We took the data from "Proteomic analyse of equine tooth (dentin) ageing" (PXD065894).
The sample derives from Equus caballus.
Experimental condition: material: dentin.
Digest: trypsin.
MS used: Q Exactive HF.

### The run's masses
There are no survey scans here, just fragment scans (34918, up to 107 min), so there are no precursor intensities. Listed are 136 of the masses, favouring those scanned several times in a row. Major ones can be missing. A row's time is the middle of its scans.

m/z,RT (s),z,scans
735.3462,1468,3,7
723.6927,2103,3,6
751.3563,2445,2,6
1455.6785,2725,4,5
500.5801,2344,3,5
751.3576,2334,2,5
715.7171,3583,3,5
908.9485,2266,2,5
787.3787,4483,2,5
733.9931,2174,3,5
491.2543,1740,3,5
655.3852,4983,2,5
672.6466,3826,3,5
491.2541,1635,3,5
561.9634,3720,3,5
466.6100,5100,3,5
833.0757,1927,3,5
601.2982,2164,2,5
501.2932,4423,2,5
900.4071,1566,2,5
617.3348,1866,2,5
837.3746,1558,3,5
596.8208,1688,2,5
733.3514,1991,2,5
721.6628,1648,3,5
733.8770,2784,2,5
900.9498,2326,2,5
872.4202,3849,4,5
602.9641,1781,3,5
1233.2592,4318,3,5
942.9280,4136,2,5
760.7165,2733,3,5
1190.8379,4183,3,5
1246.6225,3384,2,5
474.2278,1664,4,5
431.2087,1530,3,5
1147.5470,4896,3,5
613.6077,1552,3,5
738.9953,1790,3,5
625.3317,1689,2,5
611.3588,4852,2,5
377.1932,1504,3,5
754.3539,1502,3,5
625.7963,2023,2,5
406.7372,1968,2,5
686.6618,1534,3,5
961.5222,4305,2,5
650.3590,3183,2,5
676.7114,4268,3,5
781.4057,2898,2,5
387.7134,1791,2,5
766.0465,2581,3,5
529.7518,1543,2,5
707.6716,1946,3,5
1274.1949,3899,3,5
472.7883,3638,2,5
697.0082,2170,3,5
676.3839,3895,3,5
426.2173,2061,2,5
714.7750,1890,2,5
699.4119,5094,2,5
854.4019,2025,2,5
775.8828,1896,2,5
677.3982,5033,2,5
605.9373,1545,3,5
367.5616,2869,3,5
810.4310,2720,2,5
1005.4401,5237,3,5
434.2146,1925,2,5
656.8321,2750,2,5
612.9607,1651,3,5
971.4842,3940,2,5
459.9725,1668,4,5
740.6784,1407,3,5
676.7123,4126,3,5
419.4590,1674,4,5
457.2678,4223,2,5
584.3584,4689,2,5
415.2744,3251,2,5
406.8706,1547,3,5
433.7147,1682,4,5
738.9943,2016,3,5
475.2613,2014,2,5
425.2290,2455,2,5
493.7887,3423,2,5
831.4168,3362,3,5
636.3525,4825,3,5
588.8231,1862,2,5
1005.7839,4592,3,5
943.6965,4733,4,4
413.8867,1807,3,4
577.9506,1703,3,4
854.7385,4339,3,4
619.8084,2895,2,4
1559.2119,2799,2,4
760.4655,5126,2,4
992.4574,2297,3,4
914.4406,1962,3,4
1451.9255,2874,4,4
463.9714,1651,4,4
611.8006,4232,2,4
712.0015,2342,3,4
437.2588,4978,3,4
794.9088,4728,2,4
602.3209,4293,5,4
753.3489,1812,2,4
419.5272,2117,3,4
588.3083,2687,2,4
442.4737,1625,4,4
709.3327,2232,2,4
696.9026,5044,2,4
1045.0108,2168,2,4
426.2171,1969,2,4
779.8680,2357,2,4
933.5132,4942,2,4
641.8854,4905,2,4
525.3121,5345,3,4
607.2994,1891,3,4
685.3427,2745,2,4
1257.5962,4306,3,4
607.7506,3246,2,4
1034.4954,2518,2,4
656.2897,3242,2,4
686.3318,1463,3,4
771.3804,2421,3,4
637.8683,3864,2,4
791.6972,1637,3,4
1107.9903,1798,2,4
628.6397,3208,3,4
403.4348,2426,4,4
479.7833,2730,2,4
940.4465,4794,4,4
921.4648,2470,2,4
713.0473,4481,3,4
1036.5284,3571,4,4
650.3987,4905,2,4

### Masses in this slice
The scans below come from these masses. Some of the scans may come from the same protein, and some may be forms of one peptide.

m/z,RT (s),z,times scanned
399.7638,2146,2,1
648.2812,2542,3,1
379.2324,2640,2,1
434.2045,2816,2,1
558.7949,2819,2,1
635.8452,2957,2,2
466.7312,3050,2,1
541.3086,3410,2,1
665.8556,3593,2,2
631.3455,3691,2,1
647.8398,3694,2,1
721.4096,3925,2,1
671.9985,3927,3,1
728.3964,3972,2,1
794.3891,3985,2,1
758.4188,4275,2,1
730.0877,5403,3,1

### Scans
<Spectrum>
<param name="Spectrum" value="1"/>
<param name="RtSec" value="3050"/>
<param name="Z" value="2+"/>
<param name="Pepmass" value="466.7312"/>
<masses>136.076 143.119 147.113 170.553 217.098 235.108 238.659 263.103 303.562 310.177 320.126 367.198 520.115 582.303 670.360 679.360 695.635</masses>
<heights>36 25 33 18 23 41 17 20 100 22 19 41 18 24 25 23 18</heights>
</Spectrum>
Best match: FDFGVGYK, probability 95%
Source protein: ADAM metallopeptidase with thrombospondin type 1 motif 3 (ADAMTS3, A0A9L0TD69)
Fragment ions: {"Imm-Y": 136.076, "y1+": 147.113, "a2+": 235.108, "b2+": 263.103, "y2+": 310.177, "internal DFG": 320.126, "y3+": 367.198, "y6+": 670.360}

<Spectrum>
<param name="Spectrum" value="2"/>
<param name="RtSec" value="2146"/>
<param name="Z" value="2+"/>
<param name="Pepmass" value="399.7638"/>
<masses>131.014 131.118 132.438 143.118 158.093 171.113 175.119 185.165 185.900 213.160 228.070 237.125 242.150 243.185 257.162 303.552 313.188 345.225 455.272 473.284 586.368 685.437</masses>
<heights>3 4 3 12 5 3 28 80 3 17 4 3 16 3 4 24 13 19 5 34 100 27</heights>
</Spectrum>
Best match: IVLQAVR, probability 99%
Source protein: FAM20C golgi associated secretory pathway kinase (FAM20C, F7CLQ3)
Fragment ions: {"internal AV-CO": 143.118, "y1-NH3+": 158.093, "internal AV": 171.113, "y1+": 175.119, "a2+": 185.165, "b2+": 213.160, "internal LQ": 242.150, "y2-NH3+": 257.162, "internal LQA": 313.188, "y3+": 345.225, "y4-H2O+": 455.272, "y4+": 473.284, "y5+": 586.368, "y6+": 685.437}

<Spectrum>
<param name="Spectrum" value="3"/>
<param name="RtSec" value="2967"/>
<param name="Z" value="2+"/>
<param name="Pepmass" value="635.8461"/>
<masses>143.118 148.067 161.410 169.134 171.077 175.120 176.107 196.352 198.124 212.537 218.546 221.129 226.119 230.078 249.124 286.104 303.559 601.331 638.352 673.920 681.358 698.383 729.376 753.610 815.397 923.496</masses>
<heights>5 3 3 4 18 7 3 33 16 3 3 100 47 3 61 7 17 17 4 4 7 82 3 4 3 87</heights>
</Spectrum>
Best match: TFVPQPPSLER, probability 99%
Source protein: Insulin-like growth factor-binding protein complex acid labile subunit (IGFALS, A0A3Q2LBE4)
Fragment ions: {"y1+": 175.120, "internal PQ-CO": 198.124, "a2+": 221.129, "internal PQ": 226.119, "b2+": 249.124, "y5+": 601.331, "y6-NH3+": 681.358, "y6+": 698.383, "y8+": 923.496}

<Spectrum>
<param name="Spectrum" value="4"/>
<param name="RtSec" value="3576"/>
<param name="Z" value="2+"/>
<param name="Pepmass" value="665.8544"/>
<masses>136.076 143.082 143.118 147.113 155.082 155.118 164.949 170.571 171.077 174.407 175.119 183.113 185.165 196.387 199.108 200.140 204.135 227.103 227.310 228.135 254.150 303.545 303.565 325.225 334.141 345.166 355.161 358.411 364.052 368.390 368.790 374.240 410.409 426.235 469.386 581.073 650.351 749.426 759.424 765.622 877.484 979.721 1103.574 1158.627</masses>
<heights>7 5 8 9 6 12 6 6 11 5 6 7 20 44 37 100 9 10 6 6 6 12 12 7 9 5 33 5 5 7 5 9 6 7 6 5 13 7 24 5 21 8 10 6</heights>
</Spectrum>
Best match: NLPEQVFQ(deam)GLGK, probability 98%
Source protein: Insulin-like growth factor-binding protein complex acid labile subunit (IGFALS, A0A3Q2LBE4)
Fragment ions: {"y1+": 147.113, "a2+": 200.140, "y2+": 204.135, "b2+": 228.135, "internal FQ(deam)G": 334.141, "internal PEQ": 355.161, "y4+": 374.240, "y6+": 650.351, "y7+": 749.426, "y8+": 877.484, "y10+": 1103.574}

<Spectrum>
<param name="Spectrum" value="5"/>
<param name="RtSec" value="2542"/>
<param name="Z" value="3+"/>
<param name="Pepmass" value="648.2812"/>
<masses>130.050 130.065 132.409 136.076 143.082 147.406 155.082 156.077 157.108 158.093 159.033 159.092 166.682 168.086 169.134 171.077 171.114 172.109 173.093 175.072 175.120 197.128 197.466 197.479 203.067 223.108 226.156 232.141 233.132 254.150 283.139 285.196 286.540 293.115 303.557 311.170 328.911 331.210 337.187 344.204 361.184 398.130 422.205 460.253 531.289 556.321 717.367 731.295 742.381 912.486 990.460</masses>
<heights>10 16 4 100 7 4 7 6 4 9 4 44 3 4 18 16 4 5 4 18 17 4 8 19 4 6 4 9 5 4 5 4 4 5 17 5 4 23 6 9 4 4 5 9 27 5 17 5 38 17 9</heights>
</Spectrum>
Best match: DSYEGERN(deam)GSEWAEVGR as its M+1 isotope, probability 90%
Source protein: Dentin sialophosphoprotein (DSPP, F7BYK3)
Fragment ions: {"Imm-Y": 136.076, "y1-H2O+": 157.108, "y1-NH3+": 158.093, "Imm-W": 159.092, "a2+": 175.072, "y1+": 175.120, "b2+": 203.067, "y2+": 232.141, "internal YE": 293.115, "y3+": 331.210, "y4+": 460.253, "y5+": 531.289, "y6+": 717.367, "y9+": 990.460}

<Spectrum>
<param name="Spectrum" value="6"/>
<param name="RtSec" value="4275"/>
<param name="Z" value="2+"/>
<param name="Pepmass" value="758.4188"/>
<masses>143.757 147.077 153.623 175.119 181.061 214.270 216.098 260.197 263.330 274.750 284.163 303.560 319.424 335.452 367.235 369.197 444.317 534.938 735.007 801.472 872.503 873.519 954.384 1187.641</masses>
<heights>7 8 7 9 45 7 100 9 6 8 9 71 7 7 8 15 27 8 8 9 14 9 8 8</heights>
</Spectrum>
Best match: SQLDSLAQ(deam)EVALLK, probability 85%
Source protein: C-type lectin domain family 3 member B (CLEC3B, A0A3Q2GT53)
Fragment ions: {"b2+": 216.098, "y2+": 260.197, "y4+": 444.317, "y7+": 801.472, "y8+": 872.503, "y11+": 1187.641}

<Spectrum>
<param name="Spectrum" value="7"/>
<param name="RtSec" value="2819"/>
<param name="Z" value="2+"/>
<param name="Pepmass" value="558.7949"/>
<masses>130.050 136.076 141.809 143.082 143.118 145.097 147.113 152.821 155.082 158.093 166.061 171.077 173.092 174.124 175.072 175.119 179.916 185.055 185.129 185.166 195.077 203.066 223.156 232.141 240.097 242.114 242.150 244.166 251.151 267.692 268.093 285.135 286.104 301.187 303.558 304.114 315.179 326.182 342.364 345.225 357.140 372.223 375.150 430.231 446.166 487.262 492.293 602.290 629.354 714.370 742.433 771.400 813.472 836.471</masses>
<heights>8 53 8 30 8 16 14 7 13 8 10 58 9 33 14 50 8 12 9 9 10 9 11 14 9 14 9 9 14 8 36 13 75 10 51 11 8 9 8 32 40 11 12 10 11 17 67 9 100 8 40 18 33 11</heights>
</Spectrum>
Best match: DSTALHFLGR, probability 99%
Source protein: Angiotensinogen (AGT, F6W4R2)
Fragment ions: {"internal TA-CO": 145.097, "internal TA-H2O": 155.082, "y1-NH3+": 158.093, "internal TA": 173.092, "a2+": 175.072, "y1+": 175.119, "b2-H2O+": 185.055, "internal AL": 185.129, "b2+": 203.066, "internal LH-CO": 223.156, "y2+": 232.141, "internal LH": 251.151, "internal HF": 285.135, "b3-H2O+": 286.104, "b3+": 304.114, "y5++": 315.179, "y3+": 345.225, "b4-H2O+": 357.140, "b4+": 375.150, "y4+": 492.293, "y5+": 629.354, "y6+": 742.433, "y7+": 813.472}

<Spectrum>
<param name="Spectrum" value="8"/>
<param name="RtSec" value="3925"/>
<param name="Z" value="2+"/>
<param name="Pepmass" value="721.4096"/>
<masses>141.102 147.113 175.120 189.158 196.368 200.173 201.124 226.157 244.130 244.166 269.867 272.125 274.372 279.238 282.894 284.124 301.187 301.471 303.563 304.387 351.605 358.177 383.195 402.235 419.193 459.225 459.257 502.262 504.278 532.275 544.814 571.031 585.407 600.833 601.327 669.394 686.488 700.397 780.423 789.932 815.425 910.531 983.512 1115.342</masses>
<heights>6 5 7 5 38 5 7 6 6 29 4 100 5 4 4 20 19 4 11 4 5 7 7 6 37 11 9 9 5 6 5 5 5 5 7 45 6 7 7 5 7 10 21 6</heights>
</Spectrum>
Best match: (cam)-VDFILQPLGTGPK, probability 75%
Source protein: Carboxypeptidase Z (CPZ, A0A9L0SDZ5), if the peptide is right
Fragment ions: {"y1+": 147.113, "y2-H2O+": 226.157, "a2+": 244.130, "y2+": 244.166, "b2+": 272.125, "y3+": 301.187, "y4+": 402.235, "b3+": 419.193, "y5+": 459.257, "a4+": 504.278, "b4+": 532.275, "y7+": 669.394, "y8-NH3+": 780.423, "y9+": 910.531}

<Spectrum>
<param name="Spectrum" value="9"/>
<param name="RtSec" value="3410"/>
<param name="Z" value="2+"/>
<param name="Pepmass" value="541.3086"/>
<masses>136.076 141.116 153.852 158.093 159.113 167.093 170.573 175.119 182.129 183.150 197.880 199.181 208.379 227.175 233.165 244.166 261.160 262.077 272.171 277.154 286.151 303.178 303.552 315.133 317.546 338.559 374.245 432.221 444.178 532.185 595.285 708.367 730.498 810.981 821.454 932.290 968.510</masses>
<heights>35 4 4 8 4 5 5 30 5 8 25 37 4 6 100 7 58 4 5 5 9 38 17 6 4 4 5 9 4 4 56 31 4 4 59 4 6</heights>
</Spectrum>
Best match: LFLIYEQR, probability 99%
Source protein: Serpin family D member 1 (SERPIND1, F7BM31)
Fragment ions: {"Imm-Y": 136.076, "y1-NH3+": 158.093, "y1+": 175.119, "internal LI-CO": 199.181, "internal LI": 227.175, "a2+": 233.165, "b2+": 261.160, "internal IY": 277.154, "y2-NH3+": 286.151, "y2+": 303.178, "b3+": 374.245, "y3+": 432.221, "y4+": 595.285, "y5+": 708.367, "y6+": 821.454}

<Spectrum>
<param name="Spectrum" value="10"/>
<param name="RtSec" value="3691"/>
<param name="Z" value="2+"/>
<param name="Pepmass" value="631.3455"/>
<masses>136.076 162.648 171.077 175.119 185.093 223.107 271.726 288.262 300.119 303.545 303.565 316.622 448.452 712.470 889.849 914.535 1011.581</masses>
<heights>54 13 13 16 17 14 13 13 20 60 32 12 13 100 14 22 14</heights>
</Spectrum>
Best match: YSPSDPLTLLR, probability 90%
Source protein: Sulfhydryl oxidase (QSOX1, A0A9L0RP87)
Fragment ions: {"Imm-Y": 136.076, "y1+": 175.119, "internal SP": 185.093, "a2+": 223.107, "internal PSD": 300.119, "y6+": 712.470, "y8+": 914.535, "y9+": 1011.581}

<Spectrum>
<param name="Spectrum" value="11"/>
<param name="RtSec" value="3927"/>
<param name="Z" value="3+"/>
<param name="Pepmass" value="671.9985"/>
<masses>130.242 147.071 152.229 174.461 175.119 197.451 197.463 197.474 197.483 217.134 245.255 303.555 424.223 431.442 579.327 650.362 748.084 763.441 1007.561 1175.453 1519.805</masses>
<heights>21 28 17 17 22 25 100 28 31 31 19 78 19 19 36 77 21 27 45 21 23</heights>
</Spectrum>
Best match: ETSVDSATDTPFLAGTFVR, probability 90%
Source protein: Retinoic acid receptor responder protein 2 (A0A9L0TU46)
Fragment ions: {"y1+": 175.119, "y5+": 579.327, "y6+": 650.362, "y7+": 763.441, "y9+": 1007.561}

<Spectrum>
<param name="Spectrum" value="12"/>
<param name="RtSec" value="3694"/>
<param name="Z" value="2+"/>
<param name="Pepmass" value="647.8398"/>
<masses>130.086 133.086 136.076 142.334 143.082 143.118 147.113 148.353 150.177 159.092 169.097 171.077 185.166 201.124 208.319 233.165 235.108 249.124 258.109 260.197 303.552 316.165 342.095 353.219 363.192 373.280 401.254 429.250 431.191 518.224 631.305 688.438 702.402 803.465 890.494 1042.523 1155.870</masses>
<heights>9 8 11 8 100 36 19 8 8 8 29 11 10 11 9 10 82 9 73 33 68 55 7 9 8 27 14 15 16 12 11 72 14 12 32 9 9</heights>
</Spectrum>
Best match: AADFSDPAFILK, probability 99%
Source protein: Serpin family D member 1 (SERPIND1, F7BM31)
Fragment ions: {"y1-NH3+": 130.086, "b2+": 143.082, "y1+": 147.113, "internal PA": 169.097, "internal FS": 235.108, "b3+": 258.109, "y2+": 260.197, "internal PAF": 316.165, "y3+": 373.280, "internal PAFI": 429.250, "internal DPAF": 431.191, "y6+": 688.438, "y7+": 803.465, "y8+": 890.494}

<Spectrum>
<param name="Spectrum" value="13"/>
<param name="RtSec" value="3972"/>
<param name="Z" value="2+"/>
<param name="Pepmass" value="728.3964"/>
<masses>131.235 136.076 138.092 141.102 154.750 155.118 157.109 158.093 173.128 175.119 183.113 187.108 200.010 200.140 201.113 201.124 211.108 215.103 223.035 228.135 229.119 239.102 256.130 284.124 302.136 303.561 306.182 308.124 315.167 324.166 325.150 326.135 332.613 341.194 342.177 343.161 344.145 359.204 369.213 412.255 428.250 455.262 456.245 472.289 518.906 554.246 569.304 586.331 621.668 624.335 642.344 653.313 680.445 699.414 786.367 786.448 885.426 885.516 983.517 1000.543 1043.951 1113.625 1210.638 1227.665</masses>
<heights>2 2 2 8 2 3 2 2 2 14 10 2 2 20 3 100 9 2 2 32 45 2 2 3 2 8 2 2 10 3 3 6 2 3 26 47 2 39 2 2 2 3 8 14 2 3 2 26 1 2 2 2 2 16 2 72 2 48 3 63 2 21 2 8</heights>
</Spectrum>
Best match: DLNLDVSINLPSR, probability 99%
Source protein: Complement C3 (C3, A0A9L0RG95)
Fragment ions: {"y1-H2O+": 157.109, "y1-NH3+": 158.093, "y1+": 175.119, "internal VS": 187.108, "internal LN-CO": 200.140, "a2+": 201.124, "b2-H2O+": 211.108, "internal DV": 215.103, "internal LN": 228.135, "b2+": 229.119, "internal DVS-H2O": 284.124, "internal DVS": 302.136, "a3+": 315.167, "b3-H2O+": 325.150, "b3-NH3+": 326.135, "y3-H2O+": 341.194, "y3-NH3+": 342.177, "b3+": 343.161, "y3+": 359.204, "a4+": 428.250, "y4-NH3+": 455.262, "b4+": 456.245, "y4+": 472.289, "b5-NH3+": 554.246, "y5-NH3+": 569.304, "y5+": 586.331, "b6-NH3+": 653.313, "y6+": 699.414, "y7+": 786.448, "y8+": 885.516, "y9-NH3+": 983.517, "y9+": 1000.543, "y10+": 1113.625, "y11-NH3+": 1210.638, "y11+": 1227.665}

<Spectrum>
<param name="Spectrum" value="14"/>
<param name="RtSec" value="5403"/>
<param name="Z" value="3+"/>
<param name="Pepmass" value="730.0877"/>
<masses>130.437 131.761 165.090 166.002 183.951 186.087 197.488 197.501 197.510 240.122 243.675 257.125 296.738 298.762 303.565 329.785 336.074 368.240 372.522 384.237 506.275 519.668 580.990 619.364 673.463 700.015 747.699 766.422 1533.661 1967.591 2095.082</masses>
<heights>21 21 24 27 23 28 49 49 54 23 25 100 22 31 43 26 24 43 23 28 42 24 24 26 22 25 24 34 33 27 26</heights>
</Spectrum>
Best match: GQALVVLPLTITTDFIPSFR, probability 90%
Source protein: Complement C3 (C3, A0A9L0RG95)
Fragment ions: {"b2+": 186.087, "b3+": 257.125, "y4+": 506.275, "y5+": 619.364, "y6+": 766.422}

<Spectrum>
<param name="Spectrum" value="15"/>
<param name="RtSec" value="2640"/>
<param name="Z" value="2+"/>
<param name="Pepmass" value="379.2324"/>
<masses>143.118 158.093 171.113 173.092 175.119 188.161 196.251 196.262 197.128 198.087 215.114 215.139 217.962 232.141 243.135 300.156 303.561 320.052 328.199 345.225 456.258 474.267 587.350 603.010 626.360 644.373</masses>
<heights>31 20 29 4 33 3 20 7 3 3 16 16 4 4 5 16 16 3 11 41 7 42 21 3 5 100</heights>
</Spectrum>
Best match: AVLELGR, probability 70% or LQ(deam)GILGR, probability 20%
Fragment ions, assuming the first: {"a2+": 143.118, "y1-NH3+": 158.093, "b2+": 171.113, "y1+": 175.119, "y2-NH3+": 215.114, "internal LE-CO": 215.139, "y2+": 232.141, "internal LE": 243.135, "internal ELG": 300.156, "y3-NH3+": 328.199, "y3+": 345.225, "y4-H2O+": 456.258, "y4+": 474.267, "y5+": 587.350}

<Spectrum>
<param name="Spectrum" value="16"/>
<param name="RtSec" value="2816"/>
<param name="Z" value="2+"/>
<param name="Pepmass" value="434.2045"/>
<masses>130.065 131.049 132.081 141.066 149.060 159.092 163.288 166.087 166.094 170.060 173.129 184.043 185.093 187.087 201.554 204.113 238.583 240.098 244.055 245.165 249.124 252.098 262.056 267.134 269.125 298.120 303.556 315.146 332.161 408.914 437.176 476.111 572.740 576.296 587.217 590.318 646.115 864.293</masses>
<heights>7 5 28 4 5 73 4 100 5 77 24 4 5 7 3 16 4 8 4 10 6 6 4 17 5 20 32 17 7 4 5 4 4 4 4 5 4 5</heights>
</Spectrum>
Best match: WQQGTTF, probability 85%
Source protein: Immunoglobulin gamma 1 heavy chain constant region (IGHC1, Q95M34)
Fragment ions: {"Imm-W": 159.092, "y1+": 166.087, "y2-H2O+": 249.124, "y2+": 267.134, "b2-NH3+": 298.120, "b2+": 315.146}

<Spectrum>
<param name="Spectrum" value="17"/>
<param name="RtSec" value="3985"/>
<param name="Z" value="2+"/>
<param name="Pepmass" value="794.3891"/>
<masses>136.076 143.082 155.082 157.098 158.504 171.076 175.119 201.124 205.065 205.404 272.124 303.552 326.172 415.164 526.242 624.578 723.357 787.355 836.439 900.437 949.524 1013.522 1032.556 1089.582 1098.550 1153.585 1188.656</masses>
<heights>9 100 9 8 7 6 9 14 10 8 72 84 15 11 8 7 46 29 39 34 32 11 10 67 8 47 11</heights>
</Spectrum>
Best match: AAEVGM(ox)LLNFM(ox)GFR, probability 99%
Source protein: Angiotensinogen (AGT, F6W4R2)
Fragment ions: {"b2+": 143.082, "internal VG": 157.098, "y1+": 175.119, "internal GM(ox)": 205.065, "b3+": 272.124, "y4+": 526.242, "y12++": 723.357, "y6+": 787.355, "y7-CH4SO+": 836.439, "y7+": 900.437, "y8-CH4SO+": 949.524, "y8+": 1013.522, "y10-CH4SO+": 1153.585}

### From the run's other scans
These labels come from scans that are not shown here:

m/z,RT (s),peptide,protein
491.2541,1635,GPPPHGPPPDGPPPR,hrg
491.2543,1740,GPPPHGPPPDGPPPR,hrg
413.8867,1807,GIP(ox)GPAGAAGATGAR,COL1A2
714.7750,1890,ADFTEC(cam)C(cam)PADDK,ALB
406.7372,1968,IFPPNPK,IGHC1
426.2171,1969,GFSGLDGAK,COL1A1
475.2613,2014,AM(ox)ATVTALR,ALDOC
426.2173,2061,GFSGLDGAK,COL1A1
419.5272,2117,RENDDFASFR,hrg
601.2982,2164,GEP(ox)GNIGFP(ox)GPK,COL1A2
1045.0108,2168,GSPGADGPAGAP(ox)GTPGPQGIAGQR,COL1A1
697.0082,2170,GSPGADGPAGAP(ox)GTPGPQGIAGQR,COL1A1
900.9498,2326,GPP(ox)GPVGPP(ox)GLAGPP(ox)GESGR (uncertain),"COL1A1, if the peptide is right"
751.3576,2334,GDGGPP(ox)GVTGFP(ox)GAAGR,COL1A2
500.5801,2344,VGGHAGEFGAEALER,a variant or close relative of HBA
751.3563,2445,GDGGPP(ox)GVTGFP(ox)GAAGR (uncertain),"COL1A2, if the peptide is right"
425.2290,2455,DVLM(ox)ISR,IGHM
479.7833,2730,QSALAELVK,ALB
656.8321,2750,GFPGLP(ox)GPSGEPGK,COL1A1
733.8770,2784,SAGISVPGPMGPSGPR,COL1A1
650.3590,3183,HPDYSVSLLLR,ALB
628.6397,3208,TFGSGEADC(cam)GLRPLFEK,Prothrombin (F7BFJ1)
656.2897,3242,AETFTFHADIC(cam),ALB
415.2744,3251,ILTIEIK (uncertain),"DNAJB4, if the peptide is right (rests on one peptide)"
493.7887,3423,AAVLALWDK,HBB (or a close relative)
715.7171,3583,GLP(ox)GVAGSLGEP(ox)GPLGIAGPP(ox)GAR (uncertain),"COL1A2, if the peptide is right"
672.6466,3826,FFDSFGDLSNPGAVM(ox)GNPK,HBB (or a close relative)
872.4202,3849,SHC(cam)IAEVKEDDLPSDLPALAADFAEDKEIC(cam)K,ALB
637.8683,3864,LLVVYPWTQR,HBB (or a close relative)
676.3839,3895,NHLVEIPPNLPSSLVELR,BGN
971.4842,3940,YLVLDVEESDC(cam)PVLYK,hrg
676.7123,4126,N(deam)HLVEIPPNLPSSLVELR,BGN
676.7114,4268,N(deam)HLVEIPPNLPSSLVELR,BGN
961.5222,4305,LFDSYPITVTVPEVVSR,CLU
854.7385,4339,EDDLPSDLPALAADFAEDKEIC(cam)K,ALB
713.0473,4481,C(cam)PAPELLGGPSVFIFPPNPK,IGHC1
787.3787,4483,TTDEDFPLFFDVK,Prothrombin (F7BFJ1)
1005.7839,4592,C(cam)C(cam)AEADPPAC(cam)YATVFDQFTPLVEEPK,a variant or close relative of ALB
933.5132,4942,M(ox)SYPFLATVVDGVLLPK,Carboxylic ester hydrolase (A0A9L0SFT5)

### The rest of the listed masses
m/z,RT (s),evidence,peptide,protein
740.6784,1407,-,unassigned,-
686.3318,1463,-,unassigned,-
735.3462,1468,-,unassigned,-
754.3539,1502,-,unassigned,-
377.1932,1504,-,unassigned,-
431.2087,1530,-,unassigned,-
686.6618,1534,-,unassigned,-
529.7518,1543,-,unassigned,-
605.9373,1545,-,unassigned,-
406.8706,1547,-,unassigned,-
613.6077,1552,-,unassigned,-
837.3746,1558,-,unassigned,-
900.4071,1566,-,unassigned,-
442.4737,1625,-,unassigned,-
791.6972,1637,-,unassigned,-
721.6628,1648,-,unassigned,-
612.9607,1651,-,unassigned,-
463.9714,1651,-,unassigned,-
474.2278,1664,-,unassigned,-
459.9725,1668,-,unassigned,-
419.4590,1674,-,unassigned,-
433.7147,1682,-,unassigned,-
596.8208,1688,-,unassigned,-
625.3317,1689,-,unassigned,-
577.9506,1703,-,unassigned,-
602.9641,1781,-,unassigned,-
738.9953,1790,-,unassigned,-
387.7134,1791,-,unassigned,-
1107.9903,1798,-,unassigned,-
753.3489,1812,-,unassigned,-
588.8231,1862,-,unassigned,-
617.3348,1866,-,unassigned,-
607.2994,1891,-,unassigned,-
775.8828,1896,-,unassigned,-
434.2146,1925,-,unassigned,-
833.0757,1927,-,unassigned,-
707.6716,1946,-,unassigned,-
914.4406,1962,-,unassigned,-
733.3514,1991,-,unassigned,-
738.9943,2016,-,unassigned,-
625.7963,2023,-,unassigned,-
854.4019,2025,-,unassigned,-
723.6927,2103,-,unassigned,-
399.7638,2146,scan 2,IVLQAVR,FAM20C
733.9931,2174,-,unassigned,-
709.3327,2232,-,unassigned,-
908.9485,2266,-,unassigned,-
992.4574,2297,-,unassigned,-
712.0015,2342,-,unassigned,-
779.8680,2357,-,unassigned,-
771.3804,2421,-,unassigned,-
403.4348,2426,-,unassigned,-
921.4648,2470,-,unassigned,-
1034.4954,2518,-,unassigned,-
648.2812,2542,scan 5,DSYEGERN(deam)GSEWAEVGR as its M+1 isotope,DSPP
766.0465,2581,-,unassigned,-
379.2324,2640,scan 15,AVLELGR (uncertain),-
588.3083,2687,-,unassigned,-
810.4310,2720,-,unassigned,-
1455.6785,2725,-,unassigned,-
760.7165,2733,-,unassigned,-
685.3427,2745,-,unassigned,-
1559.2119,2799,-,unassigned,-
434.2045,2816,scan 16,WQQGTTF,IGHC1
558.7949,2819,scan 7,DSTALHFLGR,AGT
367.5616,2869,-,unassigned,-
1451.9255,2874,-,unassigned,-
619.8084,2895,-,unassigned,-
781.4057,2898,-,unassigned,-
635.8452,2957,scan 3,TFVPQPPSLER,IGFALS
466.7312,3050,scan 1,FDFGVGYK,ADAMTS3
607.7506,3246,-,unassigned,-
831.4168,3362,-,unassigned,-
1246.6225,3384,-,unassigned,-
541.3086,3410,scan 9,LFLIYEQR,SERPIND1
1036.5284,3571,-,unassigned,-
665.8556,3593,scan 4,NLPEQVFQ(deam)GLGK,IGFALS
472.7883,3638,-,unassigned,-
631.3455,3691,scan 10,YSPSDPLTLLR,QSOX1
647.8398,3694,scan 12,AADFSDPAFILK,SERPIND1
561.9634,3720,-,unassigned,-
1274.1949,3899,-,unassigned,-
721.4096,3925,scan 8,(cam)-VDFILQPLGTGPK (uncertain),"CPZ, if the peptide is right"
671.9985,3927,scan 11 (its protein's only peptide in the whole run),ETSVDSATDTPFLAGTFVR,Retinoic acid receptor responder protein 2 (A0A9L0TU46) (rests on one peptide)
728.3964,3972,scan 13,DLNLDVSINLPSR,Complement C3 (A0A9L0RG95)
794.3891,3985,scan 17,AAEVGM(ox)LLNFM(ox)GFR,AGT
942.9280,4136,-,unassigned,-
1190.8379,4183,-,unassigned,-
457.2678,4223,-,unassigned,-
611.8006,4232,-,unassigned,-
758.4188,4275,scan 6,SQLDSLAQ(deam)EVALLK,CLEC3B
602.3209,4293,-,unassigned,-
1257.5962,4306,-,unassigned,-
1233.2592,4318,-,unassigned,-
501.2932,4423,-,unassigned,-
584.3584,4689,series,"probably an ethoxylated polymer, one of a series 44.026 Da apart in neutral mass",-
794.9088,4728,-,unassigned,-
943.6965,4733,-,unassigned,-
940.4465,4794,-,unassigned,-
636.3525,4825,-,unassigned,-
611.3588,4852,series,"probably an ethoxylated polymer, one of a series 44.026 Da apart in neutral mass",-
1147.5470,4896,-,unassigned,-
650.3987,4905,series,"probably an ethoxylated polymer, one of a series 44.026 Da apart in neutral mass",-
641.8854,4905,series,"probably an ethoxylated polymer, one of a series 44.026 Da apart in neutral mass",-
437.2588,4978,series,"probably an ethoxylated polymer, one of a series 44.026 Da apart in neutral mass",-
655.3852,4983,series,"probably an ethoxylated polymer, one of a series 44.026 Da apart in neutral mass",-
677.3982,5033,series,"probably an ethoxylated polymer, one of a series 44.026 Da apart in neutral mass",-
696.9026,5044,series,"probably an ethoxylated polymer, one of a series 44.026 Da apart in neutral mass",-
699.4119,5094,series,"probably an ethoxylated polymer, one of a series 44.026 Da apart in neutral mass",-
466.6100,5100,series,"probably an ethoxylated polymer, one of a series 44.026 Da apart in neutral mass",-
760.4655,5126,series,"probably an ethoxylated polymer, one of a series 44.026 Da apart in neutral mass",-
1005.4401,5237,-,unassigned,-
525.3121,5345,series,"probably an ethoxylated polymer, one of a series 44.026 Da apart in neutral mass",-
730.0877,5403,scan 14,GQALVVLPLTITTDFIPSFR,Complement C3 (A0A9L0RG95)

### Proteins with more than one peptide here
- Scans 3 and 4: 2 peptides of Insulin-like growth factor-binding protein complex acid labile subunit (IGFALS, A0A3Q2LBE4). These scans cover residues 614-625 and 758-768 of its 843 residues.
- Scans 7 and 17: 2 peptides of Angiotensinogen (AGT, F6W4R2). These scans cover residues 119-132 and 482-491 of its 499 residues.
- Scans 9 and 12: 2 peptides of Serpin family D member 1 (SERPIND1, F7BM31). These scans cover residues 247-258 and 473-480 of its 496 residues.
- Scans 13 and 14: 2 peptides of Complement C3 (C3, A0A9L0RG95). These scans cover residues 583-602 and 1364-1376 of its 1736 residues.